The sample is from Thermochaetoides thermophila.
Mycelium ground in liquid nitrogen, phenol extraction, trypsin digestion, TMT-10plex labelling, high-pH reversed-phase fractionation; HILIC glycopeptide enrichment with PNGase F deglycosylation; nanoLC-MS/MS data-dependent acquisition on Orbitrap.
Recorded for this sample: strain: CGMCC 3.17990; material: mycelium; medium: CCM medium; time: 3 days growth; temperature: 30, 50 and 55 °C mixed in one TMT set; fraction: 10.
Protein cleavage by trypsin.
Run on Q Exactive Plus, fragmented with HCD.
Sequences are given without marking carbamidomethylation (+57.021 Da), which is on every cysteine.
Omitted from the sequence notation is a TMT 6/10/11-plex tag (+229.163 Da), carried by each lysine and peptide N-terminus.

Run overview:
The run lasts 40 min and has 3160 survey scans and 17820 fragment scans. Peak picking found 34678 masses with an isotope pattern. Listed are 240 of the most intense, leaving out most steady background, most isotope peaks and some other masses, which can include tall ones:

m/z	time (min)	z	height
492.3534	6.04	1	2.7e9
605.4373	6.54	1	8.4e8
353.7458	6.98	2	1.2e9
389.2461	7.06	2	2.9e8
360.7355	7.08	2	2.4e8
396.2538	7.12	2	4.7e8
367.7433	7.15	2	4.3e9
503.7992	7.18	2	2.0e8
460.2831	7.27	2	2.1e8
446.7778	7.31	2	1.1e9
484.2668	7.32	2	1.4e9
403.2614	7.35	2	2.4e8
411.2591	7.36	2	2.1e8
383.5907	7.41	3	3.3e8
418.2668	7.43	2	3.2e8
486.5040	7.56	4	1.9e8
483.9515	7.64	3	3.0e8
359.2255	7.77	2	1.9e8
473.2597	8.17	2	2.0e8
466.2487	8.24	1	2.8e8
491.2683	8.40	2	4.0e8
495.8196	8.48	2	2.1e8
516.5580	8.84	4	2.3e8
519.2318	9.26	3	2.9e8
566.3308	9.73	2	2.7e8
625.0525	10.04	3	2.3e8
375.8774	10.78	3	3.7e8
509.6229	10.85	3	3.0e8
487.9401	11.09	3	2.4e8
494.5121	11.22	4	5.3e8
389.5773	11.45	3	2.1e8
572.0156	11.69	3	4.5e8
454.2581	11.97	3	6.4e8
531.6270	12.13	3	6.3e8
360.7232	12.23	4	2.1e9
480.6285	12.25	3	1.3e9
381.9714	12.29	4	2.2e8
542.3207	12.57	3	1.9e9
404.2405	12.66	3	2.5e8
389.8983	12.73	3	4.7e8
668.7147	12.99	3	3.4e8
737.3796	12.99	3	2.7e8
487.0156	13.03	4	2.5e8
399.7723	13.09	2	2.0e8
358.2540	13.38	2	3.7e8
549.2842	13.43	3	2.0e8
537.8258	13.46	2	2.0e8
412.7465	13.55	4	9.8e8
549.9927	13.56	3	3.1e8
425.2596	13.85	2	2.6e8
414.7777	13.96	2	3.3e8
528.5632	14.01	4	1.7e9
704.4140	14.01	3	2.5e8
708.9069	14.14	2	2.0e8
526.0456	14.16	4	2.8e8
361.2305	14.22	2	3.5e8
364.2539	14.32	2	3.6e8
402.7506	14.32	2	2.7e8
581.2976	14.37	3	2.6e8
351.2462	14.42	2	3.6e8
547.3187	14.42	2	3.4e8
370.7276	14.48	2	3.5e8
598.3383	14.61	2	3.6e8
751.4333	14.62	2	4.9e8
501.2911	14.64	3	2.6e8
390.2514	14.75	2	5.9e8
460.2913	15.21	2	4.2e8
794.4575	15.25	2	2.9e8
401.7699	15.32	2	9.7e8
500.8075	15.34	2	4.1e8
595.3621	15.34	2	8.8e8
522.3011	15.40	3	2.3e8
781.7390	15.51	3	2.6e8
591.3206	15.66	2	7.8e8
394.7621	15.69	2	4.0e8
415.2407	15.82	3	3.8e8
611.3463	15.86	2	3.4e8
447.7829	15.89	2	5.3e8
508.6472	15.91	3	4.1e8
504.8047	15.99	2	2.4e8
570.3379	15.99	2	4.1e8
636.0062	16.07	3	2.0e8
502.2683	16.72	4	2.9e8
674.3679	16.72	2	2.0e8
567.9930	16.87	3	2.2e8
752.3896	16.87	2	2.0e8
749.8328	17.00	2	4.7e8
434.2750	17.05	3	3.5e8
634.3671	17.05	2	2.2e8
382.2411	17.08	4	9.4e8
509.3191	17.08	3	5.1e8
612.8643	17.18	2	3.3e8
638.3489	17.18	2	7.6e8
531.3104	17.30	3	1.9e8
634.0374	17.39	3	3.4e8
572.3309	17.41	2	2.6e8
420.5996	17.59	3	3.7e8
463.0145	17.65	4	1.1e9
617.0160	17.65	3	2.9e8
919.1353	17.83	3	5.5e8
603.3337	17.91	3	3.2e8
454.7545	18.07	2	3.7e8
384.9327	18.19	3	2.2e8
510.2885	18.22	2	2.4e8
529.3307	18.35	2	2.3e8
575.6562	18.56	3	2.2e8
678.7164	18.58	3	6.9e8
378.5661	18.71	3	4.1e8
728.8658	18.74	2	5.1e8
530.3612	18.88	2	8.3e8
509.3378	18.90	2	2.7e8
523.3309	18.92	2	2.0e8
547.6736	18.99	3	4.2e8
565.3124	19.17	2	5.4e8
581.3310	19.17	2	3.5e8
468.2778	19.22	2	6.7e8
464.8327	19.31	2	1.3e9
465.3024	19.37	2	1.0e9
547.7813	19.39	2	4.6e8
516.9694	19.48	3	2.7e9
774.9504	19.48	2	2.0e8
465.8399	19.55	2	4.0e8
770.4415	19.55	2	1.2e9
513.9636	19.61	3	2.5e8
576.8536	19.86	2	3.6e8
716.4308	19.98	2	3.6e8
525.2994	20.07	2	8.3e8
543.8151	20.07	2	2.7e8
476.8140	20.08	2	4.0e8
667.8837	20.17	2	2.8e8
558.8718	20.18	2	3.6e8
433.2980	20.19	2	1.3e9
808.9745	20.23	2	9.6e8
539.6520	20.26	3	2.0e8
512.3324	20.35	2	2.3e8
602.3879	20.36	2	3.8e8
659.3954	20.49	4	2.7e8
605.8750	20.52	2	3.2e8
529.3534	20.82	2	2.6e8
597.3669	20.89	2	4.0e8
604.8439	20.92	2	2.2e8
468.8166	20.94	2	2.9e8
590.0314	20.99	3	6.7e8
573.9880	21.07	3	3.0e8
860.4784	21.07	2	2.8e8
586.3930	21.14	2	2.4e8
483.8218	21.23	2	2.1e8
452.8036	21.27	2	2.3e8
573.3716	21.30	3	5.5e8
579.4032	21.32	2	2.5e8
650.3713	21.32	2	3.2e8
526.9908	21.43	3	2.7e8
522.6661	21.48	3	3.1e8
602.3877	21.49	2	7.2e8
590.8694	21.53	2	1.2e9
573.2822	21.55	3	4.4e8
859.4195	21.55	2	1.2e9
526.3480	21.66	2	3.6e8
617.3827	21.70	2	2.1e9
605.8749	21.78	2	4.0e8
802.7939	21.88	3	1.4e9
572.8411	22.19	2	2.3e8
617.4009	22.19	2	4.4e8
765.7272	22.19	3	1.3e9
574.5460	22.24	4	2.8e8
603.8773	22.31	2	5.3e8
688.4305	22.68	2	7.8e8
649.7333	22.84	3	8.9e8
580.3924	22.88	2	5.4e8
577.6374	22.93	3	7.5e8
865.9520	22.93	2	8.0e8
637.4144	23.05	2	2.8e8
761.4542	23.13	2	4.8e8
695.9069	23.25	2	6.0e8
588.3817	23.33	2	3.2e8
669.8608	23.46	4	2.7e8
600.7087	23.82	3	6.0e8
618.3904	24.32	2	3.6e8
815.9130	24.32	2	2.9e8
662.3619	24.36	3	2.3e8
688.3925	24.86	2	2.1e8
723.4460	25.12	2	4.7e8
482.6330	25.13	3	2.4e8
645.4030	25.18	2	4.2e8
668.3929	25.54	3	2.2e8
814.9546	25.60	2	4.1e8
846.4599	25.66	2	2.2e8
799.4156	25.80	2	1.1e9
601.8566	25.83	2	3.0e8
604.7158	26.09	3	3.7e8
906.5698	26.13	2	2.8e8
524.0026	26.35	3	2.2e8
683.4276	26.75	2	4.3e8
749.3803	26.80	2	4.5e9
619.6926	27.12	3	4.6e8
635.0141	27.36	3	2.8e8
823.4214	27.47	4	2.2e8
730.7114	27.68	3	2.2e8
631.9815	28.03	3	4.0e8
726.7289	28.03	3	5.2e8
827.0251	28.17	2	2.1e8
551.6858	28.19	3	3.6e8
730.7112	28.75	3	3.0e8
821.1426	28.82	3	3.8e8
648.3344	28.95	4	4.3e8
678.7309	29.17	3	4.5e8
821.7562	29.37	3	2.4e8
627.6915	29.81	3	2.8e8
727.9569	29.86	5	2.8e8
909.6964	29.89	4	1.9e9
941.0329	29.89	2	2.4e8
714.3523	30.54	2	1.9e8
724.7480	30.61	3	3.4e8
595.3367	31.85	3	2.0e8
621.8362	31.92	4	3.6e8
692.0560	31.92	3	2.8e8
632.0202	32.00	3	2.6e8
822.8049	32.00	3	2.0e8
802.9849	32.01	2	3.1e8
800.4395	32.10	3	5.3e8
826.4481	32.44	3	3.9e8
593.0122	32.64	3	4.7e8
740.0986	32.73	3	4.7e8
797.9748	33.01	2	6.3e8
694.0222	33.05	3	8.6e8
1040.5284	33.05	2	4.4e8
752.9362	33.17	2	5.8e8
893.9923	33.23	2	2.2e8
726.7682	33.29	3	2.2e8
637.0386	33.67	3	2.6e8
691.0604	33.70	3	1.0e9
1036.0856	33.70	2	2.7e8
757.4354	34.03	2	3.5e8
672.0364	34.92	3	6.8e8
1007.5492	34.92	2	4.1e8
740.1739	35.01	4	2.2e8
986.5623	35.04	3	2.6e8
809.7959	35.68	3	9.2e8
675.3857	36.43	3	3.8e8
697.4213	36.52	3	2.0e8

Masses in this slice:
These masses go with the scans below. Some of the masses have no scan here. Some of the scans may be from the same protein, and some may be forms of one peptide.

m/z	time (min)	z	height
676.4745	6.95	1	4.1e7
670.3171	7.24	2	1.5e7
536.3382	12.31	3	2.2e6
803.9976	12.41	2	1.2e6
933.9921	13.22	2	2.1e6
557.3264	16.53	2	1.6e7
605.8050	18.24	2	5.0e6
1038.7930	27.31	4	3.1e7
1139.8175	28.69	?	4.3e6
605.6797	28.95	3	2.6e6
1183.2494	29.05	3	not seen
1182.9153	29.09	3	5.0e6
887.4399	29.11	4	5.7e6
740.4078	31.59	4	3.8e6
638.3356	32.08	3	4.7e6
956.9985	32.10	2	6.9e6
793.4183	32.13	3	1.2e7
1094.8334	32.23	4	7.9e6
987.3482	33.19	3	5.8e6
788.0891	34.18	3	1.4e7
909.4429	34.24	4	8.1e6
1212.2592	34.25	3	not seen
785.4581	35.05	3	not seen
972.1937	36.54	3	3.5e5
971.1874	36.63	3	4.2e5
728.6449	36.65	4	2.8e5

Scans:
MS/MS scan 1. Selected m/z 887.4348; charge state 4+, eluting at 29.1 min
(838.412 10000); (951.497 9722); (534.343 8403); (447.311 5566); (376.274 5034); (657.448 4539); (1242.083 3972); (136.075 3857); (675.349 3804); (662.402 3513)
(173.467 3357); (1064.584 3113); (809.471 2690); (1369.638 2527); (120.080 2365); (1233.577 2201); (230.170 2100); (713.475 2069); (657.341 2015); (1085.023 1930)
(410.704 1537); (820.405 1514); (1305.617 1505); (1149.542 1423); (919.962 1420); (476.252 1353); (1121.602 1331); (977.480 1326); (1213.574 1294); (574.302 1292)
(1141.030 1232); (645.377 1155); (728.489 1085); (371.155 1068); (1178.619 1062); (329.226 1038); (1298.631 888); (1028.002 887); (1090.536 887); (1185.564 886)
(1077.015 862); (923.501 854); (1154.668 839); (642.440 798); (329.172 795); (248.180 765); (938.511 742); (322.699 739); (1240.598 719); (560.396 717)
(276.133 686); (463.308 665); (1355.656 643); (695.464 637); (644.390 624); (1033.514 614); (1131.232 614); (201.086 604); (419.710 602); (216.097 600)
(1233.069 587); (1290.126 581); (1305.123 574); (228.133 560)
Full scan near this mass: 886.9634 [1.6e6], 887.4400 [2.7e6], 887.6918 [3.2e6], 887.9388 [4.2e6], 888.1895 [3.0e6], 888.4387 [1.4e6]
Peak labels:
- 838.412: b5+
- 951.497: b6+
- 534.343: y3+
- 447.311: y2+
- 376.274: y1+
- 1242.083: y20++
- 136.075: imm(Y)
- 675.349: b4+
- 662.402: y4+
- 1064.584: b7+
- 809.471: y5+
- 1369.638: b22++
- 120.080: imm(F)
- 1233.577: y20-NH3++
- 230.170: intact tag
- 657.341: b4-H2O+
- 1085.023: y16++
- 820.405: b5-H2O+
- 1305.617: b21++ iso1
- 1149.542: y17++
- 919.962: y13++
- 1121.602: b8+
- 977.480: y14++
- 1213.574: y19++
- 574.302: b3+
- 1141.030: y17-NH3++
- 645.377: y4-NH3+
- 1178.619: b9+
- 1298.631: y21++
- 1028.002: y15++
- 1090.536: b18++
- 923.501: a6+
- 938.511: y6+
- 322.699: y4-H2O++
- 1240.598: b20++
- 276.133: int(FQ)
- 644.390: y4-H2O+
- 201.086: int(AE)
- 216.097: int(NT)
- 1233.069: y20-H2O++
- 1305.123: b21++
- 228.133: int(LGG)
Possible peptides: {"SQETYLLGGAENTDSLRDWNEEFQSAK": "99%"}
From: Clustered mitochondria protein homolog (CLU1, G0S6Y4, Chaetomium thermophilum)

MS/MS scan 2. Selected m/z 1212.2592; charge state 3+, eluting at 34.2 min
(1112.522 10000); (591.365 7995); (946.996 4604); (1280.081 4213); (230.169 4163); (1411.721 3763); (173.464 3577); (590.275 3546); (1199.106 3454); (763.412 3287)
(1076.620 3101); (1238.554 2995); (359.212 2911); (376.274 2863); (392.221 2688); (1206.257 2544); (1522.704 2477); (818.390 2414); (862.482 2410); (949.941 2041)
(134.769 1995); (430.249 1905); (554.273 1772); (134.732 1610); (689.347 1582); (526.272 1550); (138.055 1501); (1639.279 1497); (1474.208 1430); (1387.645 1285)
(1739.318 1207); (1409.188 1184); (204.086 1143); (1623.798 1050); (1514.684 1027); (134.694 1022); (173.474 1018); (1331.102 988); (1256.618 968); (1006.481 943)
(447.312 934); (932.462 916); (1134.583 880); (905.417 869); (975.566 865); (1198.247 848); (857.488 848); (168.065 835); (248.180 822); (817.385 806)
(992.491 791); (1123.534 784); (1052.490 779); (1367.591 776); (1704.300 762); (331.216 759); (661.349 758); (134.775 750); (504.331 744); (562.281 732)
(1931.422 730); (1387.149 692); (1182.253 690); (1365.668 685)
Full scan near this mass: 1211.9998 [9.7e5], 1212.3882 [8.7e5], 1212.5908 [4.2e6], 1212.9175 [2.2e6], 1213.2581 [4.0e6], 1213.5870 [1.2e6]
Peak labels:
- 1112.522: b17++
- 591.365: y4+
- 946.996: y16++
- 1280.081: b20++
- 230.169: intact tag
- 1411.721: y12+
- 590.275: b3+
- 1199.106: y20++
- 763.412: y6+
- 1076.620: y9+
- 1238.554: b9+
- 359.212: b1+
- 376.274: y1+
- 1206.257: parent-H2O+++
- 1522.704: b25++
- 818.390: b5+
- 862.482: y7+
- 949.941: b14++
- 430.249: b2+
- 689.347: b4+
- 1387.645: b22++ iso1
- 1409.188: y24++
- 1623.798: y14+
- 1256.618: y21++
- 1006.481: b15++
- 447.312: y2+
- 1134.583: y19++
- 905.417: b6+
- 975.566: y8+
- 1123.534: b8+
- 1052.490: b7+
- 1367.591: b10+
- 331.216: a1+
- 661.349: a4+
- 504.331: y3+
- 562.281: a3+
- 1387.149: b22++
- 1365.668: y23++
Possible peptides: {"EACVESFADEFIDRLPDGYDTIVGDSGAK": "99%"}
From: Uncharacterized protein (CTHT_0057800, G0SCM9, Chaetomium thermophilum)

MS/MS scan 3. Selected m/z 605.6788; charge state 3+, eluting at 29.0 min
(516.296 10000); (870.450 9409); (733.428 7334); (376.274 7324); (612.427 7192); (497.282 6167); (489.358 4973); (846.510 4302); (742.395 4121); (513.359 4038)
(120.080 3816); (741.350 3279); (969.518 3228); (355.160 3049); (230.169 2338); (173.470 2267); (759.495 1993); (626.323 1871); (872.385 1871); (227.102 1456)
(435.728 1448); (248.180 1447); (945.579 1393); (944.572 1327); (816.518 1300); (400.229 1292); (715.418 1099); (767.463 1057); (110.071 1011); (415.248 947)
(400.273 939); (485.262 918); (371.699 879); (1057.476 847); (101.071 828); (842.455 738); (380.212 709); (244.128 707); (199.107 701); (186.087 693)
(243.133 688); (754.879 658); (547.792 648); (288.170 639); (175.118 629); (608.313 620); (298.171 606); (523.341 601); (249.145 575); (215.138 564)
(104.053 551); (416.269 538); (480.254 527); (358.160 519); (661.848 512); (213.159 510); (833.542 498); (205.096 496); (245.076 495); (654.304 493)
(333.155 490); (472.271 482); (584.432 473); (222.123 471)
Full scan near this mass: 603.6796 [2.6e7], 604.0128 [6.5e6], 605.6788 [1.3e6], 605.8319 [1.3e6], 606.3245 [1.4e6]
Peak labels:
- 516.296: b3+
- 870.450: b6+
- 733.428: y4+
- 376.274: y1+
- 489.358: y2+
- 846.510: y5+
- 742.395: b5+
- 969.518: b7+
- 355.160: int(PEQ)
- 230.169: intact tag
- 227.102: int(PE)
- 945.579: y6+
- 715.418: y4-H2O+
- 415.248: b2+
- 101.071: imm(Q)
- 842.455: a6+
- 199.107: int(TP)
- 243.133: int(LE)
- 215.138: int(LE-CO)
- 358.160: int(LED)
- 213.159: int(VL)
- 245.076: int(ED)
Possible peptides: {"NATPEQVLEDIK": "99%"}
From: dihydroxy-acid dehydratase (CTHT_0072480, G0SFX4, Chaetomium thermophilum)

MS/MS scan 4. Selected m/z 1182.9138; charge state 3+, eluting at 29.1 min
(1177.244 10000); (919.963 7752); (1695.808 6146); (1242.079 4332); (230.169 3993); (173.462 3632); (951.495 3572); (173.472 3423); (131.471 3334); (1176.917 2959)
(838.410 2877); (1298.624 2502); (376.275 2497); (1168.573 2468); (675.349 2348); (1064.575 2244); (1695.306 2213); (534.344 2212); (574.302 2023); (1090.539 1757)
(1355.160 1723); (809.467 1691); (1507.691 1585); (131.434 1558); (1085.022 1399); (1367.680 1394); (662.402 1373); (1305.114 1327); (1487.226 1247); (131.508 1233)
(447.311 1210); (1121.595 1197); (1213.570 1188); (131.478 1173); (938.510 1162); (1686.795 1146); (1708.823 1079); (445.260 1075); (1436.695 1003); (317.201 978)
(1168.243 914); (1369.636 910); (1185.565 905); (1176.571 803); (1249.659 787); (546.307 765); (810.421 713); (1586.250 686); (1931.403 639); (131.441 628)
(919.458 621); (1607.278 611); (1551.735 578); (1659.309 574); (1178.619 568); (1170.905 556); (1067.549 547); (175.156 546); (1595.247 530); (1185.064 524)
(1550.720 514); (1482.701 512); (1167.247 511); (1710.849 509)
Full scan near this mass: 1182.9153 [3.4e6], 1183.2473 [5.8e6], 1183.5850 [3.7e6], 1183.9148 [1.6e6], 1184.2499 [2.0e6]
The same neutral mass as scan 1, in a different charge state and at about the same time. Recurring here: that scan's y4+, y5+, y6+, y13++, y16++, y19++, y20++ and y21++.
Peak labels:
- 1177.244: parent-NH3+++
- 919.963: y13++
- 1242.079: y20++
- 230.169: intact tag
- 951.495: b6+
- 1176.917: parent-H2O+++
- 838.410: b5+
- 1298.624: y21++
- 376.275: y1+
- 675.349: b4+
- 1064.575: b7+
- 534.344: y3+
- 574.302: b3+
- 1090.539: b18++
- 1355.160: y22++
- 809.467: y5+
- 1085.022: y16++
- 1367.680: y9+
- 662.402: y4+
- 1305.114: b21++
- 1487.226: y24++
- 447.311: y2+
- 1121.595: b8+
- 1213.570: y19++
- 938.510: y6+
- 1708.823: b14+
- 445.260: b2+
- 1436.695: y23++
- 317.201: b1+
- 1369.636: b22++
- 1185.565: y18++ iso1
- 1249.659: b10+
- 546.307: a3+
- 810.421: a5+
- 1586.250: b26++
- 1551.735: y25++
- 1178.619: b9+
- 1067.549: y7+
- 1185.064: y18++
- 1550.720: b25++
- 1482.701: y10+
Possible peptides: {"SQETYLLGGAENTDSLRDWNEEFQSAK": "99%"}
From: Clustered mitochondria protein homolog (CLU1, G0S6Y4, Chaetomium thermophilum)

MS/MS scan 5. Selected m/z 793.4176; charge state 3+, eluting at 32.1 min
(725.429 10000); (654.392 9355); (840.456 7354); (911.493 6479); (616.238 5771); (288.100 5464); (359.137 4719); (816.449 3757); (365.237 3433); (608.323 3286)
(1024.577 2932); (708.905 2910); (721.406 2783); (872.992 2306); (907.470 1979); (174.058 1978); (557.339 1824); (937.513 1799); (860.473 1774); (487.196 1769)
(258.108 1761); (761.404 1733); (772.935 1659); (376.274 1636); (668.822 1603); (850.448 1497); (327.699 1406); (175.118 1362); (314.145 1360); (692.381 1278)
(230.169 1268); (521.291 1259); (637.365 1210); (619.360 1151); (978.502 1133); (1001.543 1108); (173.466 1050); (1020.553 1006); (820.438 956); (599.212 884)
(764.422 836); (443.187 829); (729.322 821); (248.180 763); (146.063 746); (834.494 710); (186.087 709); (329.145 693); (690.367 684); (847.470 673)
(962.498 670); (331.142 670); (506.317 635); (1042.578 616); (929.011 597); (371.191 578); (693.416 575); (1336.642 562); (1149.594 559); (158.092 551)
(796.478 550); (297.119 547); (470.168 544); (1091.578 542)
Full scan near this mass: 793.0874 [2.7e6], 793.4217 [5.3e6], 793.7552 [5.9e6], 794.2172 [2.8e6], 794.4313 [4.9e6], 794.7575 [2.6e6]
Peak labels:
- 860.473: b6+
- 761.404: b5+
- 376.274: y1+
- 230.169: intact tag
- 619.360: y3+
- 690.367: b4+
- 847.470: y5+
- 962.498: y6+
- 1042.578: b8-H2O+
- 796.478: b6-CH4SO+
Possible peptides: {"M(ox)VVDAVLSLDQDDLNEK": "90%"}
From: T-complex protein 1 subunit eta (CTHT_0018870, G0S2X8, Chaetomium thermophilum)

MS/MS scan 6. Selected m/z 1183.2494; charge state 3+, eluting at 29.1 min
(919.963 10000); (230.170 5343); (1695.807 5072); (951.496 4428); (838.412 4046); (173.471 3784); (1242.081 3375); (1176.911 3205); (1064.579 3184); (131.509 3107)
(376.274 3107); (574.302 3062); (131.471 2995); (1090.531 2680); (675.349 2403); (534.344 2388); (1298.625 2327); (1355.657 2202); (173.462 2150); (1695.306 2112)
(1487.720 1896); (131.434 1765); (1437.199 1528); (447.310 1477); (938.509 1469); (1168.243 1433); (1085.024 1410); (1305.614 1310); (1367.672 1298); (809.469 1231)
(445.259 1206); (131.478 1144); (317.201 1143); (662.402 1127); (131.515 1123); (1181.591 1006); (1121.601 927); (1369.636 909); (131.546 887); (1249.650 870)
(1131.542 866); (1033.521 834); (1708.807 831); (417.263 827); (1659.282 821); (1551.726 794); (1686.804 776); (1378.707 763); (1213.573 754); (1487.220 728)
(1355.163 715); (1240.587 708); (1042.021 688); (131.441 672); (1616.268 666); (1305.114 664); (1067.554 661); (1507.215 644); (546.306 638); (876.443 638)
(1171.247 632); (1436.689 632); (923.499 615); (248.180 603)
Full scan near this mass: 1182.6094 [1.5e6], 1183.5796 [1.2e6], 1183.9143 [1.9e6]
Peak labels:
- 919.963: y13++
- 230.170: intact tag
- 951.496: b6+
- 838.412: b5+
- 1242.081: y20++
- 1176.911: parent-H2O+++
- 1064.579: b7+
- 376.274: y1+
- 574.302: b3+
- 1090.531: b18++
- 675.349: b4+
- 534.344: y3+
- 1298.625: y21++
- 1355.657: y22++ iso1
- 1487.720: y24++ iso1
- 1437.199: y23++ iso1
- 447.310: y2+
- 938.509: y6+
- 1085.024: y16++
- 1305.614: b21++ iso1
- 1367.672: y9+
- 809.469: y5+
- 445.259: b2+
- 317.201: b1+
- 662.402: y4+
- 1181.591: y8+
- 1121.601: b8+
- 1369.636: b22++
- 1249.650: b10+
- 1708.807: b14+
- 417.263: a2+
- 1551.726: y25++
- 1378.707: b11+
- 1213.573: y19++
- 1487.220: y24++
- 1355.163: y22++
- 1240.587: b20++
- 1305.114: b21++
- 1067.554: y7+
- 546.306: a3+
- 876.443: y12++
- 1436.689: y23++
- 923.499: a6+
Possible peptides: {"SQETYLLGGAENTDSLRDWNEEFQSAK picked at isotope +1": "99%"}
From: Clustered mitochondria protein homolog (CLU1, G0S6Y4, Chaetomium thermophilum)

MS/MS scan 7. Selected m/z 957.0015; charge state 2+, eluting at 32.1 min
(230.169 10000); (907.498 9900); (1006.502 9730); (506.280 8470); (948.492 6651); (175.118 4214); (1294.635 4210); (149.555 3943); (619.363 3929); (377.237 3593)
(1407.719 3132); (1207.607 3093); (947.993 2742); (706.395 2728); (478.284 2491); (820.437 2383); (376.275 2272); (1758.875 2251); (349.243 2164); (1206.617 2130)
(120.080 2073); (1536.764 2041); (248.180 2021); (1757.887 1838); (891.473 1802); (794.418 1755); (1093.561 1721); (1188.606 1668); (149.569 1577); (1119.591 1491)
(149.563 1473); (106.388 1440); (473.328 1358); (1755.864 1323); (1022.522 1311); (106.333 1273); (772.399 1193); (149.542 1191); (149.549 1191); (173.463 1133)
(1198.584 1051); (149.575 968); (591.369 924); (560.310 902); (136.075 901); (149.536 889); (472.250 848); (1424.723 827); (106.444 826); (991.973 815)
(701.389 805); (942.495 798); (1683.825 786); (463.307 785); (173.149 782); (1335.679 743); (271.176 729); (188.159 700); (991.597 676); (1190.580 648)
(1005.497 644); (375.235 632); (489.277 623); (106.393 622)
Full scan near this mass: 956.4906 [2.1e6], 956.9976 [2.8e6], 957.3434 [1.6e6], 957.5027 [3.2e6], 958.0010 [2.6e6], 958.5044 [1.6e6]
Peak labels:
- 230.169: intact tag
- 907.498: y8+
- 1006.502: b7+
- 506.280: b2+
- 948.492: parent-NH3++
- 175.118: y1+
- 1294.635: y12+
- 619.363: b3+
- 377.237: b1+
- 1407.719: y13+
- 1207.607: y11+
- 947.993: parent-H2O++
- 706.395: b4+
- 478.284: a2+
- 820.437: b5+
- 349.243: a1+
- 1206.617: b9+
- 120.080: imm(F)
- 1536.764: y14+
- 891.473: b6+
- 794.418: y7+
- 1093.561: y10+
- 1188.606: b9-H2O+
- 1119.591: b8+
- 1022.522: y9+
- 591.369: a3+
- 560.310: y5+
- 472.250: y4-NH3+
- 1424.723: b11+
- 1335.679: b10-H2O+
- 271.176: y2-NH3+
- 1190.580: y11-NH3+
- 1005.497: y9-NH3+
- 375.235: y3+
- 489.277: y4+
Possible peptides: {"FELSNADLSFANSLR": "99%"}
From: DNA-directed RNA polymerase II subunit RPB3 (CTHT_0016050, G0S256, Chaetomium thermophilum)

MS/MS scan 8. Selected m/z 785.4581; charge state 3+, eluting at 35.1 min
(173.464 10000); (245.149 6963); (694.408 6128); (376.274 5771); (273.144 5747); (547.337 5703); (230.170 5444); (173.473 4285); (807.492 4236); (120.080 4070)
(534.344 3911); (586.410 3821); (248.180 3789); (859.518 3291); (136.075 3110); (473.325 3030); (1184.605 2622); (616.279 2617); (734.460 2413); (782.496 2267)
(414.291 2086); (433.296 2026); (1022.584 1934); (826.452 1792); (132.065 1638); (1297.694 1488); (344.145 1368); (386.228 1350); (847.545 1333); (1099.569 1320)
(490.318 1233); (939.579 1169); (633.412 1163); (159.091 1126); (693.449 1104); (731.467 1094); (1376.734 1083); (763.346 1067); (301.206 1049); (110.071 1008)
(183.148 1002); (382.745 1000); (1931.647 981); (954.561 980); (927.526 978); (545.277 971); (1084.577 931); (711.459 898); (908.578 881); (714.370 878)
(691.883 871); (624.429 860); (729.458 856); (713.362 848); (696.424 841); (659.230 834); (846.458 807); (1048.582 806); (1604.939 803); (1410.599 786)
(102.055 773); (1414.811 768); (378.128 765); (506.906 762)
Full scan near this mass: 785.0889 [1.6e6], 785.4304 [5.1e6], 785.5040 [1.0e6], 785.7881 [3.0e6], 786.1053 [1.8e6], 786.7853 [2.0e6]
Peak labels:
- 376.274: y1+
- 230.170: intact tag
- 120.080: imm(F)
- 534.344: y3+
- 859.518: b6+
- 136.075: imm(Y)
- 734.460: y5+
- 433.296: y2+
- 1022.584: b7+
- 847.545: y6+
- 490.318: b2+
- 633.412: y4+
- 731.467: b4+
- 1376.734: b11-H2O+
Possible peptides: {"FLIQAGYIDGSILTVTGK": "98%"}
From: dihydroxy-acid dehydratase (CTHT_0072480, G0SFX4, Chaetomium thermophilum)

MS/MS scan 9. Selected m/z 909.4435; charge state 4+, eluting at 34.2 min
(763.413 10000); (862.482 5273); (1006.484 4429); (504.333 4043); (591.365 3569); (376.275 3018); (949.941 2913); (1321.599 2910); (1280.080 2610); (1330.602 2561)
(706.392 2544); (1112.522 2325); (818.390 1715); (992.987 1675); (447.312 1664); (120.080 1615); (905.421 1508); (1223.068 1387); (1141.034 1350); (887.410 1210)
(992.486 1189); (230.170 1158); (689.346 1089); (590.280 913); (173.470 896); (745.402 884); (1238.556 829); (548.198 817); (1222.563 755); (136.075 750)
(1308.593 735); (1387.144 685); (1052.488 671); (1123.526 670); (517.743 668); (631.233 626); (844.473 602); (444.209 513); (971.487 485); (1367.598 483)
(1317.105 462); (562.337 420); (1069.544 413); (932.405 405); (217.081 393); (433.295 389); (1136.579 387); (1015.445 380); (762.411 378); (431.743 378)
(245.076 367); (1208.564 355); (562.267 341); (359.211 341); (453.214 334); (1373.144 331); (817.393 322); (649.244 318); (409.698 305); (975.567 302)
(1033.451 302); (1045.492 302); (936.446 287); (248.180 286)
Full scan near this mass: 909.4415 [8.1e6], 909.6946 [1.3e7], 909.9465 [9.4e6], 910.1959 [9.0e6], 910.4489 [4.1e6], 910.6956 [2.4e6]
Same neutral mass as scan 2, at another charge and at about the same time. Recurring here: that scan's b22++, y1+, y2+, y3+, y4+, y6+, y7+ and y8+.
Peak labels:
- 763.413: y6+
- 862.482: y7+
- 1006.484: b15++
- 504.333: y3+
- 591.365: y4+
- 376.275: y1+
- 949.941: b14++
- 1321.599: b21-H2O++
- 1280.080: b20++
- 1330.602: b21++
- 706.392: y5+
- 1112.522: b17++
- 818.390: b5+
- 447.312: y2+
- 120.080: imm(F)
- 905.421: b6+
- 1223.068: b19++ iso1
- 1141.034: b18++
- 887.410: b6-H2O+
- 230.170: intact tag
- 689.346: b4+
- 590.280: b3+
- 745.402: y6-H2O+
- 1238.556: b9+
- 548.198: int(PDGYD)
- 1222.563: b19++
- 136.075: imm(Y)
- 1387.144: b22++
- 1052.488: b7+
- 1123.526: b8+
- 844.473: y7-H2O+
- 1367.598: b10+
- 217.081: int(ES)
- 431.743: y7++
- 245.076: int(DE)
- 359.211: b1+
- 649.244: int(PDGYDT)
- 975.567: y8+
Possible peptides: {"EACVESFADEFIDRLPDGYDTIVGDSGAK": "99%"}
From: Uncharacterized protein (CTHT_0057800, G0SCM9, Chaetomium thermophilum)

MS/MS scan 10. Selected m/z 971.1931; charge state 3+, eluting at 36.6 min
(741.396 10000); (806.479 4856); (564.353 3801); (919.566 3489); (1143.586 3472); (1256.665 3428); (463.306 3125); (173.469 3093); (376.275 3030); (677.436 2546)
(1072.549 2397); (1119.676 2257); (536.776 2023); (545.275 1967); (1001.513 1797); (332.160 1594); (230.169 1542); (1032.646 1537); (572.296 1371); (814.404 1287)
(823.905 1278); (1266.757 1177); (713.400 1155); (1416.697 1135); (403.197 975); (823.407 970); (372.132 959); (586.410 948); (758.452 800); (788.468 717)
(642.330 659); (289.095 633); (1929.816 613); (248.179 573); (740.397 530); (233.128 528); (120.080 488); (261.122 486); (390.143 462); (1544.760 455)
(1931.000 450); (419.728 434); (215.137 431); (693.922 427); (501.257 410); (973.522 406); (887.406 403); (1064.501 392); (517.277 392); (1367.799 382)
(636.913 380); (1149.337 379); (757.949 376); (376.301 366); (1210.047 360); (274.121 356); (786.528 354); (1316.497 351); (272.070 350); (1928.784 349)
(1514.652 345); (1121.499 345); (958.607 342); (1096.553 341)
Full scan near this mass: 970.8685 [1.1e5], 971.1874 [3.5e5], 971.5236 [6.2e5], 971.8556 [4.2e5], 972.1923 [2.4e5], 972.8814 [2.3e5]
Peak labels:
- 741.396: b5+
- 806.479: y5+
- 564.353: y3+
- 919.566: y6+
- 1143.586: b9+
- 1256.665: b10+
- 463.306: y2+
- 376.275: y1+
- 677.436: y4+
- 1072.549: b8+
- 1119.676: y8+
- 545.275: b3+
- 1001.513: b7+
- 332.160: int(PYA)
- 230.169: intact tag
- 1032.646: y7+
- 1266.757: y9+
- 713.400: a5+
- 1416.697: b11+
- 403.197: int(PYAA)
- 372.132: int(CQT-H2O)
- 788.468: y5-H2O+
- 642.330: b4+
- 289.095: int(CQ)
- 233.128: int(PY-CO)
- 120.080: imm(F)
- 261.122: int(PY)
- 390.143: int(CQT)
- 1544.760: b12+
- 215.137: int(LT)
- 973.522: a7+
- 517.277: a3+
- 1367.799: y10+
- 274.121: int(LC)
Possible peptides: {"EGEPVPYAALCQTFSLIELTSK": "90%"}
From: DNA ligase (CTHT_0069830, G0SHF4, Chaetomium thermophilum)

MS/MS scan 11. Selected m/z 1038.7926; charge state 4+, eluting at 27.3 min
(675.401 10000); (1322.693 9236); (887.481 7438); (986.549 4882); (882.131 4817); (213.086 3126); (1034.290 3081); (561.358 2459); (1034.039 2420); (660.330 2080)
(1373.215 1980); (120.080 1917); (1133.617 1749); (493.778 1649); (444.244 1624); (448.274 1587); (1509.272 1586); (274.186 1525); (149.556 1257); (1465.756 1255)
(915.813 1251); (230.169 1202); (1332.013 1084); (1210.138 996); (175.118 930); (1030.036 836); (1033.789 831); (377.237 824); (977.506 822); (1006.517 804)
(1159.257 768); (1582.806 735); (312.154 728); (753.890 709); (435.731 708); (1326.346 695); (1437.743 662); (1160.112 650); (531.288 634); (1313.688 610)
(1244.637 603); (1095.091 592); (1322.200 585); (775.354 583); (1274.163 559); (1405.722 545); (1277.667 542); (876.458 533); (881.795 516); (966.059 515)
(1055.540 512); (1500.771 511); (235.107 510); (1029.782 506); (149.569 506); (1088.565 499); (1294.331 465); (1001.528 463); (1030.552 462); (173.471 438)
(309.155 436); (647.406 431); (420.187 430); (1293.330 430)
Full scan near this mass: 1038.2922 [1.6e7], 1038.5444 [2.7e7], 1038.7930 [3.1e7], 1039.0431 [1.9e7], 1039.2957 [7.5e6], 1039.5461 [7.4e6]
Peak labels:
- 675.401: b4+
- 1322.693: y18++
- 887.481: b6+
- 986.549: b7+
- 882.131: y18+++
- 213.086: int(PD)
- 1034.290: parent-NH3++++ iso1
- 561.358: b3+
- 1034.039: parent-NH3++++
- 660.330: y5+
- 1373.215: y19++
- 120.080: imm(F)
- 1133.617: b8+
- 448.274: b2+
- 1509.272: y22++
- 274.186: y2+
- 1465.756: y21++
- 915.813: y19+++
- 230.169: intact tag
- 1210.138: y16++
- 175.118: y1+
- 1033.789: parent-H2O++++
- 377.237: b1+
- 977.506: y21+++
- 1006.517: y22+++
- 1159.257: y26+++
- 1582.806: y23++
- 312.154: int(PDV)
- 531.288: y4+
- 1313.688: y18-H2O++
- 1095.091: y14++
- 775.354: y6+
- 1274.163: y17++
- 1405.722: b11+
- 1277.667: b10+
- 966.059: y12++
- 1055.540: y23+++
- 1500.771: b23-H2O++
- 235.107: int(FS)
- 1088.565: y24+++
- 647.406: a4+
- 420.187: int(FSGQ)
Possible peptides: {"FALNPDVFSGQTPQTEEEKEQLAKDEQEVR picked at isotope +2": "99%"}
From: Clustered mitochondria protein homolog (CLU1, G0S6Y4, Chaetomium thermophilum)

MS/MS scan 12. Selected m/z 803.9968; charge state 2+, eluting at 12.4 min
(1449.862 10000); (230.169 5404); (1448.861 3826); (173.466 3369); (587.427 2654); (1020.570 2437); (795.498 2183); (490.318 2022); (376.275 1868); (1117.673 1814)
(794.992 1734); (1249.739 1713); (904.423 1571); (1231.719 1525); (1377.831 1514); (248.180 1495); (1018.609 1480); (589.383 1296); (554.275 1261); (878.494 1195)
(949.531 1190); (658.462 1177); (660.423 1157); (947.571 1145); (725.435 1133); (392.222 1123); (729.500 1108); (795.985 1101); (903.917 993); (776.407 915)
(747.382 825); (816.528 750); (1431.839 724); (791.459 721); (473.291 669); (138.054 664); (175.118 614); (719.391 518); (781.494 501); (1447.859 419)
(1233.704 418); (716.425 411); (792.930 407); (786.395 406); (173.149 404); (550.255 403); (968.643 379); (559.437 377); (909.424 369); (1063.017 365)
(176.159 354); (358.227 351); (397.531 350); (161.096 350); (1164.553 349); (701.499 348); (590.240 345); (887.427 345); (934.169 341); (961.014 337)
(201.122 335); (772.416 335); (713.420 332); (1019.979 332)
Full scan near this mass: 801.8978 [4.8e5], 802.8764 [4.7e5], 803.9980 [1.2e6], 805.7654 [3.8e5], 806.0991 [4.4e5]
Peak labels:
- 230.169: intact tag
- 587.427: b1+
- 1020.570: y8+
- 795.498: parent-H2O++ iso1
- 490.318: y2+
- 376.275: y1+
- 1117.673: b7+
- 794.992: parent-H2O++
- 1231.719: b8+
- 1018.609: b6+
- 589.383: y3+
- 878.494: y6+
- 949.531: y7+
- 658.462: b2+
- 660.423: y4+
- 947.571: b5+
- 729.500: b3+
- 816.528: b4+
- 791.459: y5+
- 473.291: y2-NH3+
- 559.437: a1+
- 701.499: a3+
Possible peptides: {"KAASMAVNK": "99%"}
From: T-complex protein 1 subunit eta (CTHT_0018870, G0S2X8, Chaetomium thermophilum)

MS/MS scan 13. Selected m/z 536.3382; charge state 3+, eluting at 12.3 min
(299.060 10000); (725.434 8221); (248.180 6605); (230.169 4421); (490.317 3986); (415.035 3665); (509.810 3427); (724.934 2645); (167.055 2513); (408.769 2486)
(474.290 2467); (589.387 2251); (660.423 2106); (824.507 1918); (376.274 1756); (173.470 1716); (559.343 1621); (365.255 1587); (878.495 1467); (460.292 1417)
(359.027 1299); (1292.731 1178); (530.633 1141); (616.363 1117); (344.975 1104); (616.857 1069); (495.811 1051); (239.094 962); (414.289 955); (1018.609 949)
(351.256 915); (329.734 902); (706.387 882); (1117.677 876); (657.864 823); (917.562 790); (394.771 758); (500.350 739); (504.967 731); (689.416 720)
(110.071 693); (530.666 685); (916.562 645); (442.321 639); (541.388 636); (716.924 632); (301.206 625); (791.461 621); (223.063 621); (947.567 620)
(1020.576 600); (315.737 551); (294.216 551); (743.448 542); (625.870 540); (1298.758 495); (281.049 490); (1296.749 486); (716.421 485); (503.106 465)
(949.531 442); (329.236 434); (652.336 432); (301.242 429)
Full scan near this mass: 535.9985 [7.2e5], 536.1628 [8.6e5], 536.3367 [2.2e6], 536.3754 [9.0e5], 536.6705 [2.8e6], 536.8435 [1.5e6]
The same neutral mass as scan 12, at another charge and at about the same time. Recurring here: that scan's y1+, y2+, y3+, y4+, y5+, y6+, y7+ and y8+.
Peak labels:
- 230.169: intact tag
- 490.317: y2+
- 509.810: b6++
- 408.769: b4++
- 474.290: b5++
- 589.387: y3+
- 660.423: y4+
- 376.274: y1+
- 559.343: b7++
- 365.255: b3++
- 878.495: y6+
- 616.363: b8++
- 1018.609: b6+
- 329.734: b2++
- 1117.677: b7+
- 791.461: y5+
- 947.567: b5+
- 1020.576: y8+
- 294.216: b1++
- 949.531: y7+
Possible peptides: {"KAASMAVNK": "90%"}
From: T-complex protein 1 subunit eta (CTHT_0018870, G0S2X8, Chaetomium thermophilum)

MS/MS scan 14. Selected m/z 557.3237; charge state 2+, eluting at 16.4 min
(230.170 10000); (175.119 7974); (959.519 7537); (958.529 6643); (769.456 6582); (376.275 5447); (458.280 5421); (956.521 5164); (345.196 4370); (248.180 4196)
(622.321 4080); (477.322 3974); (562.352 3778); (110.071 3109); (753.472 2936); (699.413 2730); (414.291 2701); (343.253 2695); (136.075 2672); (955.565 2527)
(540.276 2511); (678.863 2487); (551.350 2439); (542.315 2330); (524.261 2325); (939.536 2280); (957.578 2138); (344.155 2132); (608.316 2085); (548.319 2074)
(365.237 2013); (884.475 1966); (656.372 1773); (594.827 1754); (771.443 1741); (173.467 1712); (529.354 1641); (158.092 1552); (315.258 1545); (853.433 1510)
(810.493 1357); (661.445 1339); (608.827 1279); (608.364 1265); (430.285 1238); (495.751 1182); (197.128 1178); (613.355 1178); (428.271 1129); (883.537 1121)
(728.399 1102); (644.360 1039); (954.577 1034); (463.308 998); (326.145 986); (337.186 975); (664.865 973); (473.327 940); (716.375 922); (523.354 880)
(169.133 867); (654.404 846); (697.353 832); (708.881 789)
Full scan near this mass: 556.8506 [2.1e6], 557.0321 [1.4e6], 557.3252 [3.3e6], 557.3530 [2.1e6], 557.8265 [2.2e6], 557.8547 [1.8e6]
Peak labels:
- 230.170: intact tag
- 175.119: y1+
- 769.456: y7+
- 458.280: b2+
- 345.196: b1+
- 753.472: b5+
- 540.276: y5-NH3+
- 939.536: b7+
- 344.155: y3-NH3+
- 548.319: parent-H2O++
- 656.372: y6+
- 529.354: a3+
- 158.092: y1-NH3+
- 810.493: b6+
- 430.285: a2+
- 654.404: b4+
Possible peptides: {"DLVPVGER": "85%"}
From: DNA-directed RNA polymerase II subunit RPB3 (CTHT_0016050, G0S256, Chaetomium thermophilum)

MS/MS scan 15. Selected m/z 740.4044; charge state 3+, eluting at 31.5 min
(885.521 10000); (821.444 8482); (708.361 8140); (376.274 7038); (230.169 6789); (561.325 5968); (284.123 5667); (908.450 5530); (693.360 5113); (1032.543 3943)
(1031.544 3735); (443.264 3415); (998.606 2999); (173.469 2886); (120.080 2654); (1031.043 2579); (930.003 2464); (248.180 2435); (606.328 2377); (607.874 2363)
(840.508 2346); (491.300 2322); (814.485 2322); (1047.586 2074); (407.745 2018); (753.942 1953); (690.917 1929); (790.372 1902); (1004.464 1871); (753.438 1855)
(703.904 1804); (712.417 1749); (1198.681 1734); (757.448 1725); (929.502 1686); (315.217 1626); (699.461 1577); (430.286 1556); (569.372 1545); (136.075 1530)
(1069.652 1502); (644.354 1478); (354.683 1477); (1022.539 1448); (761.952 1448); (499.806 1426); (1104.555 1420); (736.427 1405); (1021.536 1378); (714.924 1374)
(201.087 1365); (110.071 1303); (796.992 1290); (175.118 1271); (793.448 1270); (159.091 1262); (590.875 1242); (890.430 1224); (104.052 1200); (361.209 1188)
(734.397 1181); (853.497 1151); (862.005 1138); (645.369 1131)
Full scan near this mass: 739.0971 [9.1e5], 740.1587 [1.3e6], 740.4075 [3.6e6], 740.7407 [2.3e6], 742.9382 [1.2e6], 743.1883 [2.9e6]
Peak labels: none
Possible peptides: unidentified

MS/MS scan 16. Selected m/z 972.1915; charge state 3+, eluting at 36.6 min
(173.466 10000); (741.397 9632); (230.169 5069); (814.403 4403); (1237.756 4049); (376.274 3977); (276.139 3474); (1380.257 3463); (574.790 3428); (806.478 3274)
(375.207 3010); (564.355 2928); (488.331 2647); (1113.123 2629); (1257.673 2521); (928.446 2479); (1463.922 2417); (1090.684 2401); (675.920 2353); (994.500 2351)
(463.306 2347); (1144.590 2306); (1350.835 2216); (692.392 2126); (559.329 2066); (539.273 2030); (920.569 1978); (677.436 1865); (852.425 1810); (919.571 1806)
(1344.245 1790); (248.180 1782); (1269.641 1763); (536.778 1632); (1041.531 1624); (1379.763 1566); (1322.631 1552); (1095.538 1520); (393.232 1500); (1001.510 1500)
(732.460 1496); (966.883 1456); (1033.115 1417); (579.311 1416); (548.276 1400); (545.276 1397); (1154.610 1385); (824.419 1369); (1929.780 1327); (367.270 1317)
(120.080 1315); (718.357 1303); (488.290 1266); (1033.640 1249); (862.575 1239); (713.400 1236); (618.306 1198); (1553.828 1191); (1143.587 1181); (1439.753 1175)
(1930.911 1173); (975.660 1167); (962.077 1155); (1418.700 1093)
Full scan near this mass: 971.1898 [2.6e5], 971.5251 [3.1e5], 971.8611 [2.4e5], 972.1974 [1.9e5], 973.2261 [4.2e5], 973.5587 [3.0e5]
Peak labels:
- 741.397: b5+
- 230.169: intact tag
- 376.274: y1+
- 806.478: y5+
- 564.355: y3+
- 463.306: y2+
- 1144.590: b9+ iso1
- 920.569: y6+ iso1
- 677.436: y4+
- 919.571: y6+
- 1001.510: b7+
- 545.276: b3+
- 120.080: imm(F)
- 713.400: a5+
- 1143.587: b9+
Possible peptides: {"EGEPVPYAALCQTFSLIELTSK picked at isotope +3": "90%"}
From: DNA ligase (CTHT_0069830, G0SHF4, Chaetomium thermophilum)

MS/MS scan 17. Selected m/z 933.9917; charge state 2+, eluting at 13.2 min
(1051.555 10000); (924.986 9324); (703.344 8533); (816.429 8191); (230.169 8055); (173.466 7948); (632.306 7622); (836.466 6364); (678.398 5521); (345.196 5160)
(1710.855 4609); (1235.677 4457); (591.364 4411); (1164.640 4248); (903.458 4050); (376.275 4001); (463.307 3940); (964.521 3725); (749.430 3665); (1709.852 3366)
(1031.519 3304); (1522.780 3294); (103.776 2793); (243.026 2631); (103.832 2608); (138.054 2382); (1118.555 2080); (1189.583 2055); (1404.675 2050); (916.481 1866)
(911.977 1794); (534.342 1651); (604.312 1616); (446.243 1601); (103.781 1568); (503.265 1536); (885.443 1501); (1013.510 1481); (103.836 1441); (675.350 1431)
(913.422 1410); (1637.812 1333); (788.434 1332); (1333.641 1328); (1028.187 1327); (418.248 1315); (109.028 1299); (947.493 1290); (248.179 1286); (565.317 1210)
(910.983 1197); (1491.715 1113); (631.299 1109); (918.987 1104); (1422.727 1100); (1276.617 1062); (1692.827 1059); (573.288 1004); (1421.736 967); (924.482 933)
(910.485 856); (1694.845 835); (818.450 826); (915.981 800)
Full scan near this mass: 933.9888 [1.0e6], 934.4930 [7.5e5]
Peak labels:
- 1051.555: y9+
- 924.986: parent-H2O++
- 703.344: b5+
- 816.429: b6+
- 230.169: intact tag
- 632.306: b4+
- 836.466: y7+
- 678.398: y5+
- 345.196: b1+
- 1235.677: y11+
- 591.364: y4+
- 1164.640: y10+
- 903.458: b7+
- 376.275: y1+
- 463.307: y2+
- 964.521: y8+
- 749.430: y6+
- 1031.519: b8+
- 1522.780: y14+
- 1118.555: b9+
- 1189.583: b10+
- 1404.675: b13+
- 534.342: y3+
- 604.312: a4+
- 446.243: b2+
- 503.265: b3+
- 885.443: b7-H2O+
- 1013.510: b8-H2O+
- 675.350: a5+
- 788.434: a6+
- 1333.641: b12+
- 418.248: a2+
- 947.493: y8-NH3+
- 1491.715: b14+
- 1422.727: y13+ iso1
- 1276.617: b11+
- 1421.736: y13+
- 818.450: y7-H2O+
Possible peptides: {"DTGEALSQSASGASK": "99%"}
From: DNA ligase (CTHT_0069830, G0SHF4, Chaetomium thermophilum)

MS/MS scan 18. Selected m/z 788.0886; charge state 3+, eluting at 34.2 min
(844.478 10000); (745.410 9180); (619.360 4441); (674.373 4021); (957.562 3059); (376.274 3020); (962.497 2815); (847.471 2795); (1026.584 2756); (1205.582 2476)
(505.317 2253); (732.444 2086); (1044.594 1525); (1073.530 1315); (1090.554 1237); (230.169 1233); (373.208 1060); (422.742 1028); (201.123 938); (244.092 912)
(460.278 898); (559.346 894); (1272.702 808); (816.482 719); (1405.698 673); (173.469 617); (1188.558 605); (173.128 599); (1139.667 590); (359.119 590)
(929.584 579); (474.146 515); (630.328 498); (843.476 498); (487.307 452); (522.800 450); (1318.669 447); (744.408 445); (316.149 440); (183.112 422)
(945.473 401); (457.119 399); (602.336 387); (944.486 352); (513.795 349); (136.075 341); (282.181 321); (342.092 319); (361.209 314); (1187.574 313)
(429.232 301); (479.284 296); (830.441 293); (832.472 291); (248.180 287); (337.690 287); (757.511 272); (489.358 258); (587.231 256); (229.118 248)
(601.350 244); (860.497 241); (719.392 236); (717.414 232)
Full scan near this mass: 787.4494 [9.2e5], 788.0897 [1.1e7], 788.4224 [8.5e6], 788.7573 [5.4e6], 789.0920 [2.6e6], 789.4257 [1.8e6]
Against scan 5, the neutral mass is about 15.99 Da lighter. Shared peaks include scan 5's y1+, y3+, y5+ and y6+. Moved by the same mass: scan 5's b4+ to 674.373, b5+ to 745.410, b6+ to 844.478.
Peak labels:
- 844.478: b6+
- 745.410: b5+
- 619.360: y3+
- 674.373: b4+
- 957.562: b7+
- 376.274: y1+
- 962.497: y6+
- 847.471: y5+
- 1026.584: b8-H2O+
- 1205.582: y8+
- 505.317: y2+
- 732.444: y4+
- 1044.594: b8+
- 1073.530: y7-NH3+
- 1090.554: y7+
- 230.169: intact tag
- 201.123: int(LS)
- 244.092: int(DQ)
- 460.278: b2+
- 559.346: b3+
- 1272.702: b10+
- 816.482: a6+
- 1405.698: y10+
- 1188.558: y8-NH3+
- 173.128: int(LS-CO)
- 1139.667: b9-H2O+
- 359.119: int(DQD)
- 474.146: int(DQDD)
- 487.307: y2-H2O+
- 1318.669: y9+
- 316.149: int(SLD)
- 183.112: int(LS-H2O)
- 945.473: y6-NH3+
- 602.336: y3-NH3+
- 944.486: y6-H2O+
- 361.209: b1+
- 1187.574: y8-H2O+
- 429.232: int(LSLD)
- 830.441: y5-NH3+
- 229.118: int(LD)
- 601.350: y3-H2O+
- 717.414: a5+
Possible peptides: {"MVVDAVLSLDQDDLNEK": "99%"}
From: T-complex protein 1 subunit eta (CTHT_0018870, G0S2X8, Chaetomium thermophilum)

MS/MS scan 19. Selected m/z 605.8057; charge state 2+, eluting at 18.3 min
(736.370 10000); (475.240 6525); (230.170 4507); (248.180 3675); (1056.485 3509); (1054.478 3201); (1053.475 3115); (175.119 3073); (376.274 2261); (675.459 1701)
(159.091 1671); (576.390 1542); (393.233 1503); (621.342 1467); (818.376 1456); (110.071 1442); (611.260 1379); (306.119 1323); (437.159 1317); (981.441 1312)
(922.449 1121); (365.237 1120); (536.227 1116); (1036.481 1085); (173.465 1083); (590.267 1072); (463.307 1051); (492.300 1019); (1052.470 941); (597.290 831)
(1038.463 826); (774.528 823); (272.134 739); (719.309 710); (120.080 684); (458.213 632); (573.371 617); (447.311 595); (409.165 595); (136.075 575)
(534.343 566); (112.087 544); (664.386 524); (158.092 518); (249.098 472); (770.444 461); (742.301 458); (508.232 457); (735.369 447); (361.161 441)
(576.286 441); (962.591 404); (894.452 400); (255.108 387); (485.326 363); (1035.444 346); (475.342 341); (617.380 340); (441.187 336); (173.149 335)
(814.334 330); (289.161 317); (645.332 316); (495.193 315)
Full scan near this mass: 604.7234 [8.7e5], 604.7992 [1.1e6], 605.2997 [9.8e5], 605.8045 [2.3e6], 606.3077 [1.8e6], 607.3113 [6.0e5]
Peak labels:
- 736.370: b4+
- 475.240: y3+
- 230.170: intact tag
- 175.119: y1+
- 159.091: imm(W)
- 393.233: b1+
- 621.342: b3+
- 818.376: y6+
- 922.449: b5+
- 365.237: a1+
- 590.267: y4+
- 492.300: b2+
- 597.290: parent-NH3++
- 272.134: y2-NH3+
- 719.309: y5+
- 458.213: y3-NH3+
- 136.075: imm(Y)
- 112.087: imm(R-NH3)
- 158.092: y1-NH3+
- 894.452: a5+
- 289.161: y2+
Possible peptides: {"YVEDWNR": "99%"}
From: Exocyst complex component SEC5 (CTHT_0033650, G0S5U5, Chaetomium thermophilum)

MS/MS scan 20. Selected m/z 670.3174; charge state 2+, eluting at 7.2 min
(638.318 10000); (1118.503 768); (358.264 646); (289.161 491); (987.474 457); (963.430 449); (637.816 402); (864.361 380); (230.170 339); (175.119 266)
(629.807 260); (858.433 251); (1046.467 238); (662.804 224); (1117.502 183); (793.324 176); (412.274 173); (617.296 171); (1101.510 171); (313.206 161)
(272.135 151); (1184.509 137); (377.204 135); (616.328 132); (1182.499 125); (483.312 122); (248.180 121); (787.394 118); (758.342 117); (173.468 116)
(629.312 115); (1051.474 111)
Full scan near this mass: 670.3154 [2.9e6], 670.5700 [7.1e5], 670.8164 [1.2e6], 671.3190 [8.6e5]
Peak labels:
- 638.318: parent-CH4SO++
- 289.161: y2+
- 987.474: b8-CH4SO+
- 963.430: y9+
- 864.361: y8+
- 230.170: intact tag
- 175.119: y1+
- 858.433: b7-CH4SO+
- 793.324: y7+
- 412.274: b2-CH4SO+
- 272.135: y2-NH3+
- 377.204: b1+
- 616.328: b4-H2O+
- 483.312: b3-CH4SO+
- 787.394: b6-CH4SO+
- 1051.474: b8+
Possible peptides: {"M(ox)VASCGAENR": "90%"}
From: Uncharacterized protein (CTHT_0057800, G0SCM9, Chaetomium thermophilum)

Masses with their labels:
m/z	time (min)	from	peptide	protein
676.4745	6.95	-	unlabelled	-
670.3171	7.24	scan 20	M(ox)VASCGAENR	Uncharacterized protein (G0SCM9)
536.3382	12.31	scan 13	KAASMAVNK	T-complex protein 1 subunit eta (G0S2X8)
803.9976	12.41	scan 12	KAASMAVNK	T-complex protein 1 subunit eta (G0S2X8)
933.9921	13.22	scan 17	DTGEALSQSASGASK	DNA ligase (G0SHF4)
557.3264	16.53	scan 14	DLVPVGER	DNA-directed RNA polymerase II subunit RPB3 (G0S256)
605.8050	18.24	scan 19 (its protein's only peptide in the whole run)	YVEDWNR	Exocyst complex component SEC5 (G0S5U5) (rests on one peptide)
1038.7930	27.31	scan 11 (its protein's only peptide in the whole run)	FALNPDVFSGQTPQTEEEKEQLAKDEQEVR picked at isotope +2	CLU1 (rests on one peptide)
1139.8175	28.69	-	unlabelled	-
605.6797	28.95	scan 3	NATPEQVLEDIK	dihydroxy-acid dehydratase (G0SFX4)
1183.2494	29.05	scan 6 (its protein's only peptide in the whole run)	SQETYLLGGAENTDSLRDWNEEFQSAK picked at isotope +1	CLU1 (rests on one peptide)
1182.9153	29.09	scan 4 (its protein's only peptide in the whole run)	SQETYLLGGAENTDSLRDWNEEFQSAK	CLU1 (rests on one peptide)
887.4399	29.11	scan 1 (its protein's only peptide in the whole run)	SQETYLLGGAENTDSLRDWNEEFQSAK	CLU1 (rests on one peptide)
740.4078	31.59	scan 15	unlabelled	-
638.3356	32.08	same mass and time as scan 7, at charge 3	FELSNADLSFANSLR	DNA-directed RNA polymerase II subunit RPB3 (G0S256)
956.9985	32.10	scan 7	FELSNADLSFANSLR	DNA-directed RNA polymerase II subunit RPB3 (G0S256)
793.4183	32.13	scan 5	M(ox)VVDAVLSLDQDDLNEK	T-complex protein 1 subunit eta (G0S2X8)
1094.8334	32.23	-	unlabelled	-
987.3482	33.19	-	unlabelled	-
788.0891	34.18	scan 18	MVVDAVLSLDQDDLNEK	T-complex protein 1 subunit eta (G0S2X8)
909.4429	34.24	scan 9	EACVESFADEFIDRLPDGYDTIVGDSGAK	Uncharacterized protein (G0SCM9)
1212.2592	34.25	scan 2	EACVESFADEFIDRLPDGYDTIVGDSGAK	Uncharacterized protein (G0SCM9)
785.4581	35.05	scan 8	FLIQAGYIDGSILTVTGK	dihydroxy-acid dehydratase (G0SFX4)
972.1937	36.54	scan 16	EGEPVPYAALCQTFSLIELTSK picked at isotope +3	DNA ligase (G0SHF4)
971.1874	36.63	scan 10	EGEPVPYAALCQTFSLIELTSK	DNA ligase (G0SHF4)
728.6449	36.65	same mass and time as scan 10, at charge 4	EGEPVPYAALCQTFSLIELTSK	DNA ligase (G0SHF4)

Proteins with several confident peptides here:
- Scans 1, 4, 6 and 11: 2 peptides of Clustered mitochondria protein homolog (CLU1, G0S6Y4, Chaetomium thermophilum). These scans cover residues 321-347 and 663-692 of its 1276 residues.
- Scans 2, 9 and 20: 2 peptides of Uncharacterized protein (CTHT_0057800, G0SCM9, Chaetomium thermophilum). These scans cover residues 270-279 and 564-592 of its 1323 residues.
- Scans 3 and 8: 2 peptides of dihydroxy-acid dehydratase (CTHT_0072480, G0SFX4, Chaetomium thermophilum). These scans cover residues 327-338 and 483-500 of its 735 residues.
- Scans 5, 12, 13 and 18: 2 peptides of T-complex protein 1 subunit eta (CTHT_0018870, G0S2X8, Chaetomium thermophilum). These scans cover residues 152-160 and 200-216 of its 575 residues.
- Scans 7 and 14: 2 peptides of DNA-directed RNA polymerase II subunit RPB3 (CTHT_0016050, G0S256, Chaetomium thermophilum). These scans cover residues 31-45 and 128-135 of its 344 residues.
- Scans 10, 16 and 17: 2 peptides of DNA ligase (CTHT_0069830, G0SHF4, Chaetomium thermophilum). These scans cover residues 201-222 and 503-517 of its 863 residues.